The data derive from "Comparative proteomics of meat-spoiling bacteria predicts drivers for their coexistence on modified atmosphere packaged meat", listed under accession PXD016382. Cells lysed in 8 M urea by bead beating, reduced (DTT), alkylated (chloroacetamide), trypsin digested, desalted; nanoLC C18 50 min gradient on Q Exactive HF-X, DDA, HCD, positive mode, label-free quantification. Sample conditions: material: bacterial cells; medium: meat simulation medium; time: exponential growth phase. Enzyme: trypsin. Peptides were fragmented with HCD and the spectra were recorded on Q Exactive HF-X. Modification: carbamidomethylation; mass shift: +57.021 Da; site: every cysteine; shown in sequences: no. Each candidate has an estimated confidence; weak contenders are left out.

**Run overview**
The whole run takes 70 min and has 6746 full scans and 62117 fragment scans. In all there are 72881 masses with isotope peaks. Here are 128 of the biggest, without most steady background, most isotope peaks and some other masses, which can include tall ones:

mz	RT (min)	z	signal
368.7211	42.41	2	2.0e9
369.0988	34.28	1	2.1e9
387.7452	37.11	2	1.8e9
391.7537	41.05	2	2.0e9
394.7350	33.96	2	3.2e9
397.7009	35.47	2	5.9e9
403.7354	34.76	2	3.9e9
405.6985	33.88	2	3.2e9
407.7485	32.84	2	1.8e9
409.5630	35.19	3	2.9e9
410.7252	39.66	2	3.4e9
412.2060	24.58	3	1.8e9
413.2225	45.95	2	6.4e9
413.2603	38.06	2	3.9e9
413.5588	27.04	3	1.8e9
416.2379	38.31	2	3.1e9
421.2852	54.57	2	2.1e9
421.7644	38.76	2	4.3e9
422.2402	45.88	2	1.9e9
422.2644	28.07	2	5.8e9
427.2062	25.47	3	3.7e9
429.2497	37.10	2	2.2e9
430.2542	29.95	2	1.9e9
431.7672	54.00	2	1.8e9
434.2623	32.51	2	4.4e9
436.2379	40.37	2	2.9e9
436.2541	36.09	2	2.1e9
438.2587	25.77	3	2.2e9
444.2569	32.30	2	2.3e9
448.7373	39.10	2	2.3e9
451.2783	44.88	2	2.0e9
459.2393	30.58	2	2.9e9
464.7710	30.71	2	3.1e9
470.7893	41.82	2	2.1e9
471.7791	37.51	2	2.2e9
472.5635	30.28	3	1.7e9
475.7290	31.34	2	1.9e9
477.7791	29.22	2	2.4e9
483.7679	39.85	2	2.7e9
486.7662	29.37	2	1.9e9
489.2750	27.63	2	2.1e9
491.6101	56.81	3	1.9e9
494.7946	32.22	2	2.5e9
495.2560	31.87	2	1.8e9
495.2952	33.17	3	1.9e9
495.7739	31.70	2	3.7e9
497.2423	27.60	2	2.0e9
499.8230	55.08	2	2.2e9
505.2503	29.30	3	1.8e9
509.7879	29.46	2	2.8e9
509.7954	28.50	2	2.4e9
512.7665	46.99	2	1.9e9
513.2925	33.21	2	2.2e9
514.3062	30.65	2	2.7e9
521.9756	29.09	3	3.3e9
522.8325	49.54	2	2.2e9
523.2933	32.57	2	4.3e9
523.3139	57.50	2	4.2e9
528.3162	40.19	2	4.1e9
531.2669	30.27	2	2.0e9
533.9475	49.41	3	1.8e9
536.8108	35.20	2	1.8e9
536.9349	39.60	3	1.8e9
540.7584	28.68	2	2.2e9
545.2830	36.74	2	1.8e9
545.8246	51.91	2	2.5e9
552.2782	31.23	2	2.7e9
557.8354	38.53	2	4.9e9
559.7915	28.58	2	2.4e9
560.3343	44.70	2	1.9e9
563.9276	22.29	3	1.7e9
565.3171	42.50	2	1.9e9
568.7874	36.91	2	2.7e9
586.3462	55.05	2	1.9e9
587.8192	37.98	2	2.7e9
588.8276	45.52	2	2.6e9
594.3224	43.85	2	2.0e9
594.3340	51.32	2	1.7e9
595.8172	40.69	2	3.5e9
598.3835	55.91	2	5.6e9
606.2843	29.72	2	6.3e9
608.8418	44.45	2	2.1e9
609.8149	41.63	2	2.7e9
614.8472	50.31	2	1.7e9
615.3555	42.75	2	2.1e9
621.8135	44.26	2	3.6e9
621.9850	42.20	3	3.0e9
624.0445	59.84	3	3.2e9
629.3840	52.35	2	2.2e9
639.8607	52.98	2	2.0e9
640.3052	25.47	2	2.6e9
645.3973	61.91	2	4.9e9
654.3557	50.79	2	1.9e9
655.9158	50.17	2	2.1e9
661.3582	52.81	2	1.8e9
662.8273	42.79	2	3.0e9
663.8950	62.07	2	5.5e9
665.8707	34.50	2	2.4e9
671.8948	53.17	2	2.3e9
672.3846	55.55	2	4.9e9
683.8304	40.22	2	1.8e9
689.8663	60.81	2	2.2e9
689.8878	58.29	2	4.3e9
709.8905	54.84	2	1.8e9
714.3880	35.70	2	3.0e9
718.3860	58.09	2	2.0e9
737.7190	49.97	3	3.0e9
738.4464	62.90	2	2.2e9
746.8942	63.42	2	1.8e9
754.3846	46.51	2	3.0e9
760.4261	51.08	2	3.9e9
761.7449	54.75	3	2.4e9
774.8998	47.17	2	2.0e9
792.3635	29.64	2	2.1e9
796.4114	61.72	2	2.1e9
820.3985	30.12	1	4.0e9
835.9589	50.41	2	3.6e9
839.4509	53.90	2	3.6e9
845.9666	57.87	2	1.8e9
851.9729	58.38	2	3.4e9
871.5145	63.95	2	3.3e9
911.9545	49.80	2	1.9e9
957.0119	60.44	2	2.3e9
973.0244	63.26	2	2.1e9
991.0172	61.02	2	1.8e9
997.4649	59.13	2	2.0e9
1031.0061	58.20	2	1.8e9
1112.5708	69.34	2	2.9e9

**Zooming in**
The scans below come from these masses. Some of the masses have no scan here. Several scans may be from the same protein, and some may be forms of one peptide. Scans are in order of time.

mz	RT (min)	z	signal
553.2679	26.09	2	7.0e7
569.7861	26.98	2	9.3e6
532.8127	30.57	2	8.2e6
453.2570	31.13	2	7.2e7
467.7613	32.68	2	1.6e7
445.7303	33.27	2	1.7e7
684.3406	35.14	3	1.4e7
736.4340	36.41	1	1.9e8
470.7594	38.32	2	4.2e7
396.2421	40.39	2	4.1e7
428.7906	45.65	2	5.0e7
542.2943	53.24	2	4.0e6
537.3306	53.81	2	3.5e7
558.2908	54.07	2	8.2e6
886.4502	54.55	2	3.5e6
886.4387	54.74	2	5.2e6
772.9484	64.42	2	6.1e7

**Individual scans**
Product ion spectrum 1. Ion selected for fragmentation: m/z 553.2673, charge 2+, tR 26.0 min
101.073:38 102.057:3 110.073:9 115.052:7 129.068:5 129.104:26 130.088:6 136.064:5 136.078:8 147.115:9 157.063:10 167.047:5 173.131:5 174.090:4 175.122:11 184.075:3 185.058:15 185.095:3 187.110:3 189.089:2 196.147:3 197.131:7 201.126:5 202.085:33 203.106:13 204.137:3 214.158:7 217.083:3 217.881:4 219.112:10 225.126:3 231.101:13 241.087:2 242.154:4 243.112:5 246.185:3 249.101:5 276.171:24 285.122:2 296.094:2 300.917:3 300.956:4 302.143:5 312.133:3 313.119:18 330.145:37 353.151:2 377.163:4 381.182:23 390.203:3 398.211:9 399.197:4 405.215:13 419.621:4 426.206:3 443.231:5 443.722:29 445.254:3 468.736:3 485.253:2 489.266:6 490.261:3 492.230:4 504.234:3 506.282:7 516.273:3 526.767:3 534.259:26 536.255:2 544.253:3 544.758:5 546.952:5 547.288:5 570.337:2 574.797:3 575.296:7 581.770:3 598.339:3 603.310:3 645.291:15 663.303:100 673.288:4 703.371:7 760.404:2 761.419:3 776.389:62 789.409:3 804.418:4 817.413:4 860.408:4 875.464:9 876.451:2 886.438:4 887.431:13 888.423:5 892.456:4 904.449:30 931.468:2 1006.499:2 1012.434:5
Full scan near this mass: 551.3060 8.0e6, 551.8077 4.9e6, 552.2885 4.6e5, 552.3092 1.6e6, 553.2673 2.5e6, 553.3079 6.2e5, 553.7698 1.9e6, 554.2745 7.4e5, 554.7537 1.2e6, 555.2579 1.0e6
Assigned peaks: 101.073: imm Q; 102.057: imm E; 174.090: a2; 175.122: y1; 184.075: b2-H2O; 185.058: b2-NH3; 202.085: b2; 203.106: int ET-CO; 214.158: int QI-CO; 231.101: int ET; 242.154: int QI; 243.112: int NQ; 276.171: y2; 312.133: b3-H2O; 313.119: b3-NH3; 330.145: b3; 405.215: y3; 426.206: b4-NH3; 443.231: b4; 443.722: y7-H2O++; 534.259: y4; 544.758: prec-NH3++; 645.291: y5-H2O; 663.303: y5; 776.389: y6; 886.438: y7-H2O; 887.431: y7-NH3; 904.449: y7
First choice: SNQIEEETR
Estimated probability: 99%
Source protein: Global transcriptional regulator CodY (codY, A0A2R8A0Y0)

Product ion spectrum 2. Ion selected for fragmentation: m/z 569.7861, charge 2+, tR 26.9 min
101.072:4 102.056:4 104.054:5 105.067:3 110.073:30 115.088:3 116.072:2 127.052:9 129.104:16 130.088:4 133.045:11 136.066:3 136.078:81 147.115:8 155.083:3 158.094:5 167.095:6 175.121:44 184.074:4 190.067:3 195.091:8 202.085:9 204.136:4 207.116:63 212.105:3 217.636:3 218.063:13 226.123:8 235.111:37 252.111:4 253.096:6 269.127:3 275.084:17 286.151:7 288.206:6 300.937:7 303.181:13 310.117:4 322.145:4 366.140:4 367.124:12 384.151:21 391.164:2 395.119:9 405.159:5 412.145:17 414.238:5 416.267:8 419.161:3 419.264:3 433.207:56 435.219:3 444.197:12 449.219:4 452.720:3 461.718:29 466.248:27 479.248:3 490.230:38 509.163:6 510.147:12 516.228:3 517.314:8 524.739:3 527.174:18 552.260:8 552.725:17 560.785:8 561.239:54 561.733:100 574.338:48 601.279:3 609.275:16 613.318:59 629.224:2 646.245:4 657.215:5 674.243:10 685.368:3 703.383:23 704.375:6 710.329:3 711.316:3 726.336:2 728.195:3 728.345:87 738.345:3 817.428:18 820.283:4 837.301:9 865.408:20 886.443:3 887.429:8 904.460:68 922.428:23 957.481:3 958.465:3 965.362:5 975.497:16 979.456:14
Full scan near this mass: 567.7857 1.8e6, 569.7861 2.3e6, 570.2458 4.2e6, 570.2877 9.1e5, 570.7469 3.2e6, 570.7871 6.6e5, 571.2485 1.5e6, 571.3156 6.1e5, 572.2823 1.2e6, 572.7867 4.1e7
Assigned peaks: 101.072: imm Q; 102.056: imm E; 136.078: imm Y; 158.094: y1-NH3; 175.121: y1; 207.116: a2; 235.111: b2; 288.206: y2; 322.145: b3; 416.267: y3; 419.161: b4-NH3; 479.248: y9-H2O++; 517.314: y4; 560.785: prec-H2O++; 574.338: y5; 685.368: y6-H2O; 703.383: y6; 817.428: y7; 886.443: y8-H2O; 887.429: y8-NH3; 904.460: y8; 957.481: y9-H2O; 958.465: y9-NH3; 975.497: y9
First choice: YASNEGTQIR
Estimated probability: 99%
Source protein: Cyclic nucleotide-binding protein (CKN69_09815, A0A7Z8CX55)
Probably mixed in: CGGHDFYQR (2+), giving 218.063: b2; 275.084: b3; 303.181: y2; 412.145: b4; 466.248: y3; 527.174: b5; 613.318: y4; 674.243: b6; 728.345: y5; 865.408: y6; 922.428: y7; 979.456: y8

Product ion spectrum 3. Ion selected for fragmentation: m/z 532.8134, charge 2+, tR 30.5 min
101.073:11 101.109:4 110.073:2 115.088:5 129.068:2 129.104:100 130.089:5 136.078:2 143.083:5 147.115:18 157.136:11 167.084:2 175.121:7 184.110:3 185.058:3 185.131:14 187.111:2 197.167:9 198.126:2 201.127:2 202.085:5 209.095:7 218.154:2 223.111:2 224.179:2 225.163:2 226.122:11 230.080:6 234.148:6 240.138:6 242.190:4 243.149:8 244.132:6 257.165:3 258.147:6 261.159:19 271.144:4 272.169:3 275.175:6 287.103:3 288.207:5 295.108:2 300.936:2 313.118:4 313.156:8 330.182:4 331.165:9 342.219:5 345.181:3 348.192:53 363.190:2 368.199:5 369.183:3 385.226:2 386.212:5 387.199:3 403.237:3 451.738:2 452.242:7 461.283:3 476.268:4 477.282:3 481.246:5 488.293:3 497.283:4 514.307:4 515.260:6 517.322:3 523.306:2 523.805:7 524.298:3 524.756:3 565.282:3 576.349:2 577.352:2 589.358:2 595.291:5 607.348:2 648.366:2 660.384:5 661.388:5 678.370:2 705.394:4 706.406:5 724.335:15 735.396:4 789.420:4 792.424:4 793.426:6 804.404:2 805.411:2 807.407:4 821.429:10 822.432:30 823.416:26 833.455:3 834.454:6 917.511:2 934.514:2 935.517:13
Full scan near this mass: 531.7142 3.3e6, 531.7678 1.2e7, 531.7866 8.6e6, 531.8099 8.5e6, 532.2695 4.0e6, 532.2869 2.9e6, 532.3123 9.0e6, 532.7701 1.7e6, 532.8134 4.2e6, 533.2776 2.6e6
Assigned peaks: 101.073: imm Q; 101.109: a1; 129.104: y1-H2O; 130.089: y1-NH3; 147.115: y1; 224.179: b2-H2O; 225.163: b2-NH3; 242.190: b2; 257.165: y2-H2O; 258.147: y2-NH3; 275.175: y2; 385.226: y3-H2O; 386.212: b7-NH3++; 403.237: y3; 660.384: b6; 661.388: b6 iso1; 804.404: y7-NH3; 805.411: y7-NH3 iso1; 821.429: y7; 822.432: y7 iso1; 934.514: y8; 935.517: y8 iso1
First choice: KISSMLQQK picked at isotope +2
Estimated probability: 75%
Source protein: Global transcriptional regulator CodY (codY, A0A2R8A0Y0), if the peptide is right

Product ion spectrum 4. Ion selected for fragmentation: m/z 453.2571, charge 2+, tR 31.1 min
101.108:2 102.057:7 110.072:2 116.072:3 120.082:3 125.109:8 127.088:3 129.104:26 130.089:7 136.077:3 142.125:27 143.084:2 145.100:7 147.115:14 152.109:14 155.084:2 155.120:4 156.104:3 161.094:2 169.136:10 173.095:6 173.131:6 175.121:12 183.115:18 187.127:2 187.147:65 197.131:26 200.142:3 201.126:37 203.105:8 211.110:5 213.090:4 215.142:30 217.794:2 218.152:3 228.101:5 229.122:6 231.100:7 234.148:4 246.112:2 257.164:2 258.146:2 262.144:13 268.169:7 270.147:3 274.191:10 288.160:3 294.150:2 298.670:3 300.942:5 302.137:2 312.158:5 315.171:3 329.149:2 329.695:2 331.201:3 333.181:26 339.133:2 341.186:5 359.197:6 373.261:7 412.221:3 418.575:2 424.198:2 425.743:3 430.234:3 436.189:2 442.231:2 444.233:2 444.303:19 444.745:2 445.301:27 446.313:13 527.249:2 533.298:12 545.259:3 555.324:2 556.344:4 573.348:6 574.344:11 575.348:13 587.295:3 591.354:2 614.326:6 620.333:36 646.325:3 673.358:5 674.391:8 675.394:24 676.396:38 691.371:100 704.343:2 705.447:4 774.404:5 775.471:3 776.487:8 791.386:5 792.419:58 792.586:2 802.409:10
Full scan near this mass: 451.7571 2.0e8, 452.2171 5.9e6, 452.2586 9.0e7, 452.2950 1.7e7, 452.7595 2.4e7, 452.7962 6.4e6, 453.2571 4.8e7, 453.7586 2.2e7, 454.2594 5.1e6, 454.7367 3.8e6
Assigned peaks: 101.108: imm K; 129.104: y1-H2O; 130.089: y1-NH3; 145.100: int TA-CO; 147.115: y1; 155.084: int TA-H2O; 173.095: int TA; 173.131: int SI-CO; 183.115: int SI-H2O; 187.147: a2; 197.131: b2-H2O; 201.126: int SI; 215.142: b2; 228.101: int ASS-H2O; 246.112: int ASS; 258.146: y5-H2O++; 262.144: y2; 268.169: b3-H2O; 270.147: int SSI-H2O; 288.160: int SSI; 315.171: y3-H2O; 333.181: y3; 359.197: int ASSI; 442.231: b5-H2O; 444.745: prec-NH3++; 533.298: y5; 555.324: b6-H2O; 620.333: y6; 673.358: y7-H2O; 691.371: y7; 774.404: y8-H2O; 792.419: y8
First choice: LTASSIADK
Estimated probability: 99%
Source protein: Global transcriptional regulator CodY (codY, A0A2R8A0Y0)

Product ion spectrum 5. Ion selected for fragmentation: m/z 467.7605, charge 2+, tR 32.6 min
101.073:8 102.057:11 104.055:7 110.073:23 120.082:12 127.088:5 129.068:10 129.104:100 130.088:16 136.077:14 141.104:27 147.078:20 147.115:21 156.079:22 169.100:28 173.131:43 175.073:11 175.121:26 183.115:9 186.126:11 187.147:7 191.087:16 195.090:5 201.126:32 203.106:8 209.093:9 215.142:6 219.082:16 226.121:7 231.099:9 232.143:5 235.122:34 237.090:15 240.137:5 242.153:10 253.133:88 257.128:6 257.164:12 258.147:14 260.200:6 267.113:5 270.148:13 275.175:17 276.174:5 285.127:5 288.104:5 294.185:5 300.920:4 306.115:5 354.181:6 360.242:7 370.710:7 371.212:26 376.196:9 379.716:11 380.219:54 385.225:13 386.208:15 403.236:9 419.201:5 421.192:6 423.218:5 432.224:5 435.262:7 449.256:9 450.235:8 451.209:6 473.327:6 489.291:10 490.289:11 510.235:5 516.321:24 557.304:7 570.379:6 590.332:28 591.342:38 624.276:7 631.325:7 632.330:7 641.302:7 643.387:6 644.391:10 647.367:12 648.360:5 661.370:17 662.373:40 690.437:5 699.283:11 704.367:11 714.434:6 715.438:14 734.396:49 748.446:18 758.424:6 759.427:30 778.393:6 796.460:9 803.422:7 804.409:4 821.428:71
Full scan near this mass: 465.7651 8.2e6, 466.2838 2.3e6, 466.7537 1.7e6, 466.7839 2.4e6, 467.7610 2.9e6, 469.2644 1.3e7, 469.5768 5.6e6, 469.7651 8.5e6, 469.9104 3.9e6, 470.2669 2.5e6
Assigned peaks: 101.073: imm Q; 104.055: imm M; 129.104: y1-H2O; 130.088: y1-NH3; 147.115: y1; 173.131: a2; 183.115: b2-H2O; 201.126: b2; 257.164: y2-H2O; 258.147: y2-NH3; 270.148: b3-H2O; 275.175: y2; 288.104: int SSM-H2O; 306.115: int SSM; 385.225: y3-H2O; 386.208: y3-NH3; 403.236: y3; 419.201: b4; 516.321: y4; 647.367: y5; 734.396: y6; 803.422: y7-H2O; 804.409: y7-NH3; 821.428: y7
First choice: ISSMLQQK
Estimated probability: 99%
Source protein: Global transcriptional regulator CodY (codY, A0A2R8A0Y0)

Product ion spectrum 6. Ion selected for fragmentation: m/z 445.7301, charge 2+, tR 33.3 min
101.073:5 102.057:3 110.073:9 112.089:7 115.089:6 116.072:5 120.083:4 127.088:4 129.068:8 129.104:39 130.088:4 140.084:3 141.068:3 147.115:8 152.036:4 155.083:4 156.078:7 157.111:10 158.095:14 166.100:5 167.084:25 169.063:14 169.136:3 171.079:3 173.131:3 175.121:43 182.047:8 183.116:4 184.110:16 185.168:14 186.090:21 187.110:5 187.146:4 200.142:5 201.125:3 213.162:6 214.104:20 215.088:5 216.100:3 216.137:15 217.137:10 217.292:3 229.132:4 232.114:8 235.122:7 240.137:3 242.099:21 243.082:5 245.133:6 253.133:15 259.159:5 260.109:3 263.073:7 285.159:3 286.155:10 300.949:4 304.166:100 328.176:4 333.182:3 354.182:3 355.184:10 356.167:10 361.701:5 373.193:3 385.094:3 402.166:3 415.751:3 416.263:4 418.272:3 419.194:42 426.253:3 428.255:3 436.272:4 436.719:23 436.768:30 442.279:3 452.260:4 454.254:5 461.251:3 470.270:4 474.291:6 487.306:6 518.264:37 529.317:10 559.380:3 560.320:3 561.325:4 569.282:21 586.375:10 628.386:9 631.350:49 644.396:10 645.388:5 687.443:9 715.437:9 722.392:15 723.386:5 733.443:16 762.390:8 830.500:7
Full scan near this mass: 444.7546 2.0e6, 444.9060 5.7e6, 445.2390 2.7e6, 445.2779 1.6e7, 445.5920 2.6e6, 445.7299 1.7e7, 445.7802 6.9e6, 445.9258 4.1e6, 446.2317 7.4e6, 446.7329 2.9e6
Assigned peaks: 101.073: a1; 102.057: imm E; 112.089: imm R-NH3; 157.111: y1-H2O; 158.095: y1-NH3; 175.121: y1; 185.168: int LV-CO; 213.162: int LV; 217.137: int ML-CO; 232.114: a2; 242.099: b2-H2O; 243.082: b2-NH3; 245.133: int ML; 260.109: b2; 286.155: y2-H2O; 304.166: y2; 355.184: b3-H2O; 356.167: b3-NH3; 373.193: b3; 402.166: y3-NH3; 419.194: y3; 436.719: prec-H2O++; 454.254: b4-H2O; 518.264: y4; 569.282: b5-H2O; 631.350: y5; 762.390: y6
First choice: QMLVDER
Estimated probability: 99%
Source protein: Global transcriptional regulator CodY (codY, A0A2R8A0Y0)

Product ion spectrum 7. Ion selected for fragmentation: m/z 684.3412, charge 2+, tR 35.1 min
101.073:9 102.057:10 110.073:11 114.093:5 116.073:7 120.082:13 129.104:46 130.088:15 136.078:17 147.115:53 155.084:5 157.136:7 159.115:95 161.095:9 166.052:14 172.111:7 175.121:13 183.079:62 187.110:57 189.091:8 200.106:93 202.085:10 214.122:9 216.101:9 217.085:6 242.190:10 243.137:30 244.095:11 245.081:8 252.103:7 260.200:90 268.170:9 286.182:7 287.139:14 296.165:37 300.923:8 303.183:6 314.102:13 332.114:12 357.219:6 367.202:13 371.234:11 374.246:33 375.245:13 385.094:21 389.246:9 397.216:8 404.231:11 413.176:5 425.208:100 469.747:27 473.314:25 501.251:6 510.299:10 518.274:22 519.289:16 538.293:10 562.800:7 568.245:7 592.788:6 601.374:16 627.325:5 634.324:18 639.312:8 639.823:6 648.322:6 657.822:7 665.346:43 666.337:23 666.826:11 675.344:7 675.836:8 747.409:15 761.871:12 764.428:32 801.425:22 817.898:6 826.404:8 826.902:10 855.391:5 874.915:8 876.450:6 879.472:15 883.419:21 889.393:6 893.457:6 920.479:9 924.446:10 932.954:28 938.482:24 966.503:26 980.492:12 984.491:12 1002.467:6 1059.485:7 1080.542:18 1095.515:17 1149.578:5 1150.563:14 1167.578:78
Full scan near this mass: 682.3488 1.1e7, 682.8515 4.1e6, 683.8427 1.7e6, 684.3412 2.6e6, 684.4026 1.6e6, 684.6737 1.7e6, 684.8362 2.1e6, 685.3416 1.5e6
Assigned peaks: 101.073: imm Q; 129.104: y1-H2O; 130.088: y1-NH3; 136.078: imm Y; 147.115: y1; 172.111: a2; 183.079: b2-NH3; 200.106: b2; 242.190: y2-H2O; 260.200: y2; 287.139: b3; 357.219: y3-NH3; 374.246: y3; 473.314: y4; 601.374: y5; 639.312: y11-H2O++; 648.322: y11++; 747.409: y6-NH3; 879.472: y7; 966.503: y8; 1080.542: y9; 1149.578: y10-H2O; 1150.563: y10-NH3; 1167.578: y10
First choice: AQSNSDYQVNLK picked at isotope +1
Estimated probability: 99%
Source protein: Cyclic nucleotide-binding protein (CKN69_09815, A0A7Z8CX55)

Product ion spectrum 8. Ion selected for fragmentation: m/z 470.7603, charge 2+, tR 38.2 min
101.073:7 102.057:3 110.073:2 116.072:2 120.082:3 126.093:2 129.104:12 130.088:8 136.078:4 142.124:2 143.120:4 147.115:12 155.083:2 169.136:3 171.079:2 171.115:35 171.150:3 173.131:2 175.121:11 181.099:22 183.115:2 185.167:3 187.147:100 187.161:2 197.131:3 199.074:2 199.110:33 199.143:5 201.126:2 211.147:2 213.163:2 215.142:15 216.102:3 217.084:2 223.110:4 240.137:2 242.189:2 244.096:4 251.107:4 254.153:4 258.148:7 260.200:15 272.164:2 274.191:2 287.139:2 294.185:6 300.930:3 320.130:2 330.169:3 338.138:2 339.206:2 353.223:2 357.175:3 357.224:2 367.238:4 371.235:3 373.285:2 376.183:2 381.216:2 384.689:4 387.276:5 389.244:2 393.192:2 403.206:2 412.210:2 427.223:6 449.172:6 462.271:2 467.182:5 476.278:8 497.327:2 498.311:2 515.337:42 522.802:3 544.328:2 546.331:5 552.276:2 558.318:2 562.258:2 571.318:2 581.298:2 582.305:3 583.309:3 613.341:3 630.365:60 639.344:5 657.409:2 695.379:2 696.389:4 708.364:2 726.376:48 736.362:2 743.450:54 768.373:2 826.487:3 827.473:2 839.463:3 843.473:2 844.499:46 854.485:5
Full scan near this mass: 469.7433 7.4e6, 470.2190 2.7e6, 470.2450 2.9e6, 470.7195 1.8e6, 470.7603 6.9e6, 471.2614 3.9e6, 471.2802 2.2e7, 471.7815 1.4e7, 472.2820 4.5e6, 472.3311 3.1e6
Assigned peaks: 102.057: imm E; 129.104: y1-H2O; 130.088: y1-NH3; 136.078: imm Y; 147.115: y1; 187.147: a2; 197.131: b2-H2O; 215.142: b2; 242.189: y2-H2O; 260.200: y2; 320.130: int SYS-H2O; 330.169: int SEL; 338.138: int SYS; 371.235: y3-H2O; 389.244: y3; 467.182: int SYSE; 476.278: y4; 552.276: b5; 639.344: y5; 708.364: y6-H2O; 726.376: y6; 839.463: y7
First choice: TLSYSELK
Estimated probability: 99%
Source protein: Global transcriptional regulator CodY (codY, A0A2R8A0Y0)

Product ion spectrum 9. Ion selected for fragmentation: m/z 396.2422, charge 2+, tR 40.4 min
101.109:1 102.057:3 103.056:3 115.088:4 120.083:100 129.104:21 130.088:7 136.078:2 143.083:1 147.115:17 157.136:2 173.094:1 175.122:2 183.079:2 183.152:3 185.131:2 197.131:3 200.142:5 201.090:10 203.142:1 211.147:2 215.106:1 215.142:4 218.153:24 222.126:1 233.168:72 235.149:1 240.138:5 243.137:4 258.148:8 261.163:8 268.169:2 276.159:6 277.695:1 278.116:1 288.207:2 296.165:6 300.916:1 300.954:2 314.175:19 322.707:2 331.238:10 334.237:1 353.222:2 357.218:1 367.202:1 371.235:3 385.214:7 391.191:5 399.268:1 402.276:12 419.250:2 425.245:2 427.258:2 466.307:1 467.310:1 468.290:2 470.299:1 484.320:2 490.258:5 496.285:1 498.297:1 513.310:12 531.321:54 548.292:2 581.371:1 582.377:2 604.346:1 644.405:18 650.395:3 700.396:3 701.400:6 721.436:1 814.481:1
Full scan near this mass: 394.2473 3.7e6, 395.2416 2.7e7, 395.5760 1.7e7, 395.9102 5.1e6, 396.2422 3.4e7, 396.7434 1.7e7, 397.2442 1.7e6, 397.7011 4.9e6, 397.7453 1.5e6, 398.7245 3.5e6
Assigned peaks: 101.109: imm K; 102.057: imm E; 120.083: imm F; 129.104: y1-H2O; 130.088: y1-NH3; 147.115: y1; 157.136: int AL-CO; 173.094: int EA-CO; 183.079: int EA-H2O; 185.131: int AL; 200.142: y2-H2O; 201.090: int EA; 218.153: y2; 233.168: a2; 261.163: b2; 296.165: int IEA-H2O; 314.175: int IEA; 322.707: y6++; 331.238: y3; 385.214: int EALA; 402.276: y4; 427.258: int IEAL; 513.310: y5-H2O; 531.321: y5; 644.405: y6
First choice: FIEALAK
Estimated probability: 99%
Source protein: Global transcriptional regulator CodY (codY, A0A2R8A0Y0)
Probably mixed in: IEKLPIVDEK (3+), giving 243.137: b2; 276.159: y2; 371.235: b3; 484.320: b4; 490.258: y4; 581.371: b5; 700.396: y6

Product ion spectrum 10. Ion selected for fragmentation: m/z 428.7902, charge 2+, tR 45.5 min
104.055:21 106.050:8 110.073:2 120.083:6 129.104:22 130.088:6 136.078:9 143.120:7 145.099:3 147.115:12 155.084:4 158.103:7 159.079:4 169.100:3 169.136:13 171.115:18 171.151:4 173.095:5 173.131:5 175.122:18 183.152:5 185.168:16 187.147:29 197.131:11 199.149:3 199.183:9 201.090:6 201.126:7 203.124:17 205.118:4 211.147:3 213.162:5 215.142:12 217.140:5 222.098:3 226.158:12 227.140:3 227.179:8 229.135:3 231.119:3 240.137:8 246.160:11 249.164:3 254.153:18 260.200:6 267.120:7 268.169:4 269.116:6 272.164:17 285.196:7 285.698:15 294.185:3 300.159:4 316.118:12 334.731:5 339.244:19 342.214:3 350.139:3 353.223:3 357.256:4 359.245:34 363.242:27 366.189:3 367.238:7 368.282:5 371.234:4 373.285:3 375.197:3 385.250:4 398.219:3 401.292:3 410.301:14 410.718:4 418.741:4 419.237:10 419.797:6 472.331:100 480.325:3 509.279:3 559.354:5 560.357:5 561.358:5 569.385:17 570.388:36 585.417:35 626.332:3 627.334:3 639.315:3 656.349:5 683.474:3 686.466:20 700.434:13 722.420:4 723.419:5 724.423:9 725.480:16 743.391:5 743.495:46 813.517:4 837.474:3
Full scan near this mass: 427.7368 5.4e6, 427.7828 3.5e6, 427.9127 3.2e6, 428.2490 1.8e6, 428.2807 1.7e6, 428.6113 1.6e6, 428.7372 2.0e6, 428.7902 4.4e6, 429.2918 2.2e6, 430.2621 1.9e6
Assigned peaks: 143.120: a2; 171.115: b2; 175.122: y1; 229.135: y2-NH3; 246.160: y2; 254.153: b3-H2O; 272.164: b3; 334.731: y6-H2O++; 357.256: a4; 359.245: y3; 363.242: y7-H2O++; 367.238: b4-H2O; 385.250: b4; 472.331: y4; 480.325: b5-H2O; 585.417: y5; 686.466: y6; 725.480: y7-H2O; 743.495: y7
First choice: LGTIILAR
Estimated probability: 99%
Source protein: Global transcriptional regulator CodY (codY, A0A2R8A0Y0)

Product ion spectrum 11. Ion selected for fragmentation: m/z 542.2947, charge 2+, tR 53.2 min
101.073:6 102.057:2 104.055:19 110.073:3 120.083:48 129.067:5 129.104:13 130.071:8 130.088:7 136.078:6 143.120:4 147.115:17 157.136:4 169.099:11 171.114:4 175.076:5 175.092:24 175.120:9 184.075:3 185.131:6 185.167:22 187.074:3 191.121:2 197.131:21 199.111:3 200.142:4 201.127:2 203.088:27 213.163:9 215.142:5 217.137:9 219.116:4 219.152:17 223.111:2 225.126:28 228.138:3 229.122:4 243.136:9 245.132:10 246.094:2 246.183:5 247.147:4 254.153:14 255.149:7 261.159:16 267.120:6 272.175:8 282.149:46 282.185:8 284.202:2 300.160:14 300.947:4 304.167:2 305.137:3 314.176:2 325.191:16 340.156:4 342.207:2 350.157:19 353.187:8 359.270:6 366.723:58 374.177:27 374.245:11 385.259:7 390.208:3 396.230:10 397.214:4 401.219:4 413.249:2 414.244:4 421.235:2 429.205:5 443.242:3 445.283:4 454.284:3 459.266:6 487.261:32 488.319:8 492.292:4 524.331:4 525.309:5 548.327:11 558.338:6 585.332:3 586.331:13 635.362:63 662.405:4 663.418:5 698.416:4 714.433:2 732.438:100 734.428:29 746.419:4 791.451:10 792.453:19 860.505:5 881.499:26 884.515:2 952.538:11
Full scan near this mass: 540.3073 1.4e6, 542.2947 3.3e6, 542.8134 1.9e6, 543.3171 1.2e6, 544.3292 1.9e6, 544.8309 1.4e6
Assigned peaks: 104.055: imm M; 120.083: imm F; 136.078: imm Y; 175.092: a2; 175.120: y1; 203.088: b2; 255.149: y2-NH3; 272.175: y2; 350.157: b3; 385.259: y3; 548.327: y4; 635.362: y5; 734.428: y6; 881.499: y7; 952.538: y8
First choice: MAFVSYLPR
Estimated probability: 99%
Source protein: AzlD domain-containing protein (CKN69_04705, A0A2R8A3N2)

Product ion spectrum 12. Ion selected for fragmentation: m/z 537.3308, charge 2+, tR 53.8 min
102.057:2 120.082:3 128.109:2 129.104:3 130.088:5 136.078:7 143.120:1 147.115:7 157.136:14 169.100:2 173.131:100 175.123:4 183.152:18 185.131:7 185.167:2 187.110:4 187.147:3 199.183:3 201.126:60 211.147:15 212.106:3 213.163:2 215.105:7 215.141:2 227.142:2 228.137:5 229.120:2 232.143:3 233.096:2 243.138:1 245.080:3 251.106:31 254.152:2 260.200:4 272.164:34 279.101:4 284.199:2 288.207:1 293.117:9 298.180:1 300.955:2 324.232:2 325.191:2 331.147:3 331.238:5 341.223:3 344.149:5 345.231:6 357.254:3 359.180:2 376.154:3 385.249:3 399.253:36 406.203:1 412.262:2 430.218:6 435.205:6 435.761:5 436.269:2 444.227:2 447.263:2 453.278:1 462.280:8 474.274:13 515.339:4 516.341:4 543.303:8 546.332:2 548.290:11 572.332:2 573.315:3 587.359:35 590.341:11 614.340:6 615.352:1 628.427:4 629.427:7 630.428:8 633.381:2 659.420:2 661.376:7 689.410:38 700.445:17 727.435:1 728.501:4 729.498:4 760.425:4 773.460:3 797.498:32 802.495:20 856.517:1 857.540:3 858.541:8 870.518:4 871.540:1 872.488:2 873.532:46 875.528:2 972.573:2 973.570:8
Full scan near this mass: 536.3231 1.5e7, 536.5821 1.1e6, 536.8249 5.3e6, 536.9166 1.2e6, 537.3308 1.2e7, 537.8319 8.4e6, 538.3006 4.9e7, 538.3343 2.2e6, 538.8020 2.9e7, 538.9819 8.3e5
Assigned peaks: 129.104: y1-H2O; 130.088: y1-NH3; 147.115: y1; 157.136: int LA-CO; 173.131: a2; 185.131: int LA; 185.167: int IV-CO; 201.126: b2; 213.163: int IV; 228.137: int VQ; 254.152: b3-H2O; 260.200: y2; 272.164: b3; 284.199: int AIV; 331.147: int QMA; 331.238: y3; 341.223: int IVQ; 357.254: a4; 359.180: int VQM; 385.249: b4; 412.262: int AIVQ; 430.218: int VQMA; 462.280: y4; 573.315: y5-NH3; 590.341: y5; 689.410: y6; 802.495: y7; 873.532: y8
First choice: SLAIVQMAIK
Estimated probability: 99%
Source protein: Global transcriptional regulator CodY (codY, A0A2R8A0Y0)

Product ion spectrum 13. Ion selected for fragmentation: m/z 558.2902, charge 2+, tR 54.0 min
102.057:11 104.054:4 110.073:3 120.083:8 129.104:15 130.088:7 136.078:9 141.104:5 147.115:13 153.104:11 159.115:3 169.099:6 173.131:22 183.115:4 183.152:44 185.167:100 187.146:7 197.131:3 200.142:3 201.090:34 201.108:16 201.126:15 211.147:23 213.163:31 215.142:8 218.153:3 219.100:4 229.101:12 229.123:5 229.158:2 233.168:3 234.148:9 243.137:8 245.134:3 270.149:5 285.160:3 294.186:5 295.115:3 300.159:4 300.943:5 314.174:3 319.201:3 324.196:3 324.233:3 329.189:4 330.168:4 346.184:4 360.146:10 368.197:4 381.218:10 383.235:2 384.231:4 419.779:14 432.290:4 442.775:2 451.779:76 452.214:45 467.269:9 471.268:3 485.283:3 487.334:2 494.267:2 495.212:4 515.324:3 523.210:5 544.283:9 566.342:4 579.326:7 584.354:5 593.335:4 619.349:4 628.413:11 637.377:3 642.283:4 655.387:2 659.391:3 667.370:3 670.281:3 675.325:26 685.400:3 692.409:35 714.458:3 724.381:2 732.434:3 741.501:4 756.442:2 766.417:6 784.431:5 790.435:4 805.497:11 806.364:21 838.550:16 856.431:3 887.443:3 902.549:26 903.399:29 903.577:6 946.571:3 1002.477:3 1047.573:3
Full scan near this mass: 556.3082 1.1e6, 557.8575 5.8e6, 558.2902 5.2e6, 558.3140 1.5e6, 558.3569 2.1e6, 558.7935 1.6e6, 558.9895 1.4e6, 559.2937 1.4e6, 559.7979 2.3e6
Assigned peaks: 104.054: imm M; 120.083: imm F; 129.104: y1-H2O; 130.088: y1-NH3; 136.078: imm Y; 147.115: y1; 185.167: a2; 213.163: b2; 234.148: y2; 360.146: int PMM; 381.218: y3; 452.214: y7++; 523.210: int PMMY; 544.283: y4; 670.281: int PMMYF; 675.325: y5; 806.364: y6
First choice: VIPMMYFSK
Estimated probability: 90%
Source protein: AzlD domain-containing protein (CKN69_04705, A0A2R8A3N2)
Probably mixed in: IVPIIM[Oxidation]LTAK (2+), giving 218.153: y2; 319.201: y3; 579.326: y5; 692.409: y6; 805.497: y7; 902.549: y8

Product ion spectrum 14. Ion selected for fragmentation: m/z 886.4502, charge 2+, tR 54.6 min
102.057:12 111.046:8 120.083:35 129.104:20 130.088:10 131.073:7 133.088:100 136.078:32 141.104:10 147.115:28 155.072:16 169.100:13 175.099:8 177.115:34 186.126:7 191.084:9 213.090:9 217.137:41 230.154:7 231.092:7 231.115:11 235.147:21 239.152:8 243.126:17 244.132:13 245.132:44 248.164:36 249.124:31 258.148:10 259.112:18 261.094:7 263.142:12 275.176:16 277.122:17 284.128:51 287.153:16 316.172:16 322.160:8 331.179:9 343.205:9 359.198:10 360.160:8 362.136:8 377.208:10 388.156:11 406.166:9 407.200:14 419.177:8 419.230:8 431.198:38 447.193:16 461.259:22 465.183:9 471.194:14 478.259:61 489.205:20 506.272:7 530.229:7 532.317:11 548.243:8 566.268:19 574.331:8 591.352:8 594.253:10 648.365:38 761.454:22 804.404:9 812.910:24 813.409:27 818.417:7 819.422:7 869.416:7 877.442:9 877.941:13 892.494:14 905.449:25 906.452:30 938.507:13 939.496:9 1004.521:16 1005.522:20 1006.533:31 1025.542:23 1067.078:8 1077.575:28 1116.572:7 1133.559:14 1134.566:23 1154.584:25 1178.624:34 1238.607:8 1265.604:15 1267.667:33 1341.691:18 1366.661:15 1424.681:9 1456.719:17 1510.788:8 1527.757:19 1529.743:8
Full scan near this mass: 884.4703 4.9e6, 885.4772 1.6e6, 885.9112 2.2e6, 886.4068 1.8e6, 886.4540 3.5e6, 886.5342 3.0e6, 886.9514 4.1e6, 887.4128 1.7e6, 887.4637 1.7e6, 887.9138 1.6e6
Assigned peaks: 102.057: imm E; 120.083: imm F; 129.104: y1-H2O; 130.088: y1-NH3; 136.078: imm Y; 147.115: y1; 217.137: a2; 230.154: y2-H2O; 245.132: b2; 248.164: y2; 284.128: int PAD; 316.172: b3; 359.198: y3-H2O; 377.208: y3; 431.198: b4; 447.193: int PADY; 478.259: y4; 548.243: int PADYT; 648.365: y6; 761.454: y7; 812.910: y15++; 813.409: y15++ iso1; 877.442: prec-H2O++; 877.941: prec-H2O++ iso1; 892.494: y8; 1006.533: y9; 1077.575: y10; 1178.624: y11; 1341.691: y12; 1456.719: y13; 1527.757: y14
First choice: FPADYTANMLGITETK
Estimated probability: 90%
Source protein: Global transcriptional regulator CodY (codY, A0A2R8A0Y0)
Probably mixed in: VYSGVLESGSYVLNASK (2+), giving 263.142: b2; 407.200: b4; 419.230: y4; 532.317: y5; 938.507: y9; 1025.542: y10; 1154.584: y11; 1267.667: y12; 1510.788: y15

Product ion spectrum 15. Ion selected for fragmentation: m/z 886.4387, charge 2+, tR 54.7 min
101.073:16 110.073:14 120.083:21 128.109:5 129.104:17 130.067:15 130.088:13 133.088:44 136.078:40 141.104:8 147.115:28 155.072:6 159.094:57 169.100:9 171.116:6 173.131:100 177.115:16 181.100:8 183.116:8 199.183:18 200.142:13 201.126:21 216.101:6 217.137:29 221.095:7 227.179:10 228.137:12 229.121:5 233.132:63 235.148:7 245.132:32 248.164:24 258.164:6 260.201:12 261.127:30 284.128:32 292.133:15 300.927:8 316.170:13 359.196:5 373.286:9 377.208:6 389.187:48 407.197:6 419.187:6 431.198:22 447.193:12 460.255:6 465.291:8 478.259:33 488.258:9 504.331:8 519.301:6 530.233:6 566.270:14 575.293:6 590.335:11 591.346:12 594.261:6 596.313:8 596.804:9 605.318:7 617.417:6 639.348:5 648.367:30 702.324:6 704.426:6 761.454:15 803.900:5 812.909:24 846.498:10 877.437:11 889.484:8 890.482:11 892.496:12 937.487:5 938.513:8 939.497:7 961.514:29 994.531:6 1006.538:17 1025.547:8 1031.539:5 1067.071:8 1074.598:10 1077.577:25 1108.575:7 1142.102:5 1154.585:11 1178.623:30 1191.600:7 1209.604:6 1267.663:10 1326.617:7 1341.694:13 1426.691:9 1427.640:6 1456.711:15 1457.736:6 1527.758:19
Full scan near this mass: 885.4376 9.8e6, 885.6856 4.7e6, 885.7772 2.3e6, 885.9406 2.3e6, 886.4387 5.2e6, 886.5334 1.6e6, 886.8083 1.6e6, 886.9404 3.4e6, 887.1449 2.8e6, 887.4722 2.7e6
The same precursor as scan 14 and at about the same time. Recurring here: scan 14's y8, y9, y10, y11, y12, y13, y14 and y15++.
Assigned peaks: 120.083: imm F; 129.104: y1-H2O; 130.088: y1-NH3; 136.078: imm Y; 147.115: y1; 217.137: a2; 245.132: b2; 248.164: y2; 284.128: int PAD; 316.170: b3; 359.196: y3-H2O; 377.208: y3; 431.198: b4; 447.193: int PADY; 478.259: y4; 566.270: a5; 591.346: y5; 594.261: b5; 648.367: y6; 761.454: y7; 803.900: y15-H2O++; 812.909: y15++; 877.437: prec-H2O++; 892.496: y8; 1006.538: y9; 1077.577: y10; 1178.623: y11; 1341.694: y12; 1456.711: y13; 1527.758: y14
First choice: FPADYTANMLGITETK
Estimated probability: 90%
Source protein: Global transcriptional regulator CodY (codY, A0A2R8A0Y0)
Probably mixed in: VYSGVLESGSYVLNASK (2+), giving 407.197: b4; 938.513: y9; 1025.547: y10; 1154.585: y11

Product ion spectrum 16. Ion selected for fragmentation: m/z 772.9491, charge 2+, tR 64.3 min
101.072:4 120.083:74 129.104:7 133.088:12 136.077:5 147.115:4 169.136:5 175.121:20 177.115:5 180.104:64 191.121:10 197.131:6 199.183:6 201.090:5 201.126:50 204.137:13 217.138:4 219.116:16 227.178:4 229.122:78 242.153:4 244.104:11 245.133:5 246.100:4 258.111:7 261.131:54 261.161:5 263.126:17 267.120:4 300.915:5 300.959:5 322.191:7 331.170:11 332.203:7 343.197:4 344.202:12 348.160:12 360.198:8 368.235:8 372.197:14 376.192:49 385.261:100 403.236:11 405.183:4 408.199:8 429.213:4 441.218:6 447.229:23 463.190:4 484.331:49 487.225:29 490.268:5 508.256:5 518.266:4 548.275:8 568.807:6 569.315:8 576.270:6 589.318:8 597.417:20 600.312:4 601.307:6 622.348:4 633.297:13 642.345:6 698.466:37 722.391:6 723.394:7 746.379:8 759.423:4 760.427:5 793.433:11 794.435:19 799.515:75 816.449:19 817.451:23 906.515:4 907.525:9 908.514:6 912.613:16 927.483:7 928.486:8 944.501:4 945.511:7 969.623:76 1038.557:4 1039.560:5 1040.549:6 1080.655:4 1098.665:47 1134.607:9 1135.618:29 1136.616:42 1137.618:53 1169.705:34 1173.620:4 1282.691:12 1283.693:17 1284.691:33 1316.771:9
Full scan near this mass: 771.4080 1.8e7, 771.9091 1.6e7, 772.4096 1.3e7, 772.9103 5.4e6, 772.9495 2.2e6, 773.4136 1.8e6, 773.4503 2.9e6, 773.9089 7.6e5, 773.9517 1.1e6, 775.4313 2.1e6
Assigned peaks: 120.083: imm F; 169.136: int VP-CO; 175.121: y1; 191.121: int FA-CO; 197.131: int VP; 201.090: int AE; 201.126: a2; 219.116: int FA; 229.122: b2; 258.111: int AEG; 261.161: int LF; 332.203: int LFA; 348.160: int FAE; 368.235: y3-NH3; 376.192: b3; 385.261: y3; 405.183: int FAEG; 447.229: b4; 484.331: y4; 548.275: a5; 576.270: b5; 597.417: y5; 633.297: b6; 698.466: y6; 746.379: b7; 799.515: y7; 969.623: y9; 1080.655: y10-H2O; 1098.665: y10; 1169.705: y11; 1316.771: y12
First choice: DLFAEGLTTIVPIR
Estimated probability: 99%
Source protein: Global transcriptional regulator CodY (codY, A0A2R8A0Y0)
Probably mixed in: IM[Oxidation]FPMIATLGEFR (2+), giving 261.131: b2; 322.191: y2; 408.199: b3; 508.256: y4; 722.391: y6; 793.433: y7; 906.515: y8; 1134.607: y10

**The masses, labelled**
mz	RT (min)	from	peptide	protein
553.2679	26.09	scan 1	SNQIEEETR	codY
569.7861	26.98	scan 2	YASNEGTQIR	Cyclic nucleotide-binding protein (A0A7Z8CX55)
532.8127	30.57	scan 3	KISSMLQQK picked at isotope +2 (uncertain)	codY, if the peptide is right
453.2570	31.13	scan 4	LTASSIADK	codY
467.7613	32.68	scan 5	ISSMLQQK	codY
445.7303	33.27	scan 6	QMLVDER	codY
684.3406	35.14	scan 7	AQSNSDYQVNLK picked at isotope +1	Cyclic nucleotide-binding protein (A0A7Z8CX55)
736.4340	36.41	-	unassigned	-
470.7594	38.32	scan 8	TLSYSELK	codY
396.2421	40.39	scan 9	FIEALAK	codY
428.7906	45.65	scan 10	LGTIILAR	codY
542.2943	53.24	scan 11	MAFVSYLPR	AzlD domain-containing protein (A0A2R8A3N2)
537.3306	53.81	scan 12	SLAIVQMAIK	codY
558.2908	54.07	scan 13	VIPMMYFSK	AzlD domain-containing protein (A0A2R8A3N2)
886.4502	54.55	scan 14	FPADYTANMLGITETK	codY
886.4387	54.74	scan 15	FPADYTANMLGITETK	codY
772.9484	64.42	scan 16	DLFAEGLTTIVPIR	codY

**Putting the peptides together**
- Scans 1, 4, 5, 6, 8, 9, 10, 12, 14, 15 and 16: 10 peptides of Global transcriptional regulator CodY (codY, A0A2R8A0Y0). These scans cover residues 11-18, 70-92, 110-123, 129-136, 165-191, 207-215 and 255-261 of its 265 residues. Scan 3 may belong here too.
- Scans 2 and 7: 2 peptides of Cyclic nucleotide-binding protein (CKN69_09815, A0A7Z8CX55). These scans cover residues 15-24 and 179-190 of its 239 residues.
- Scans 11 and 13: 2 peptides of AzlD domain-containing protein (CKN69_04705, A0A2R8A3N2). These scans cover residues 12-29 of its 105 residues.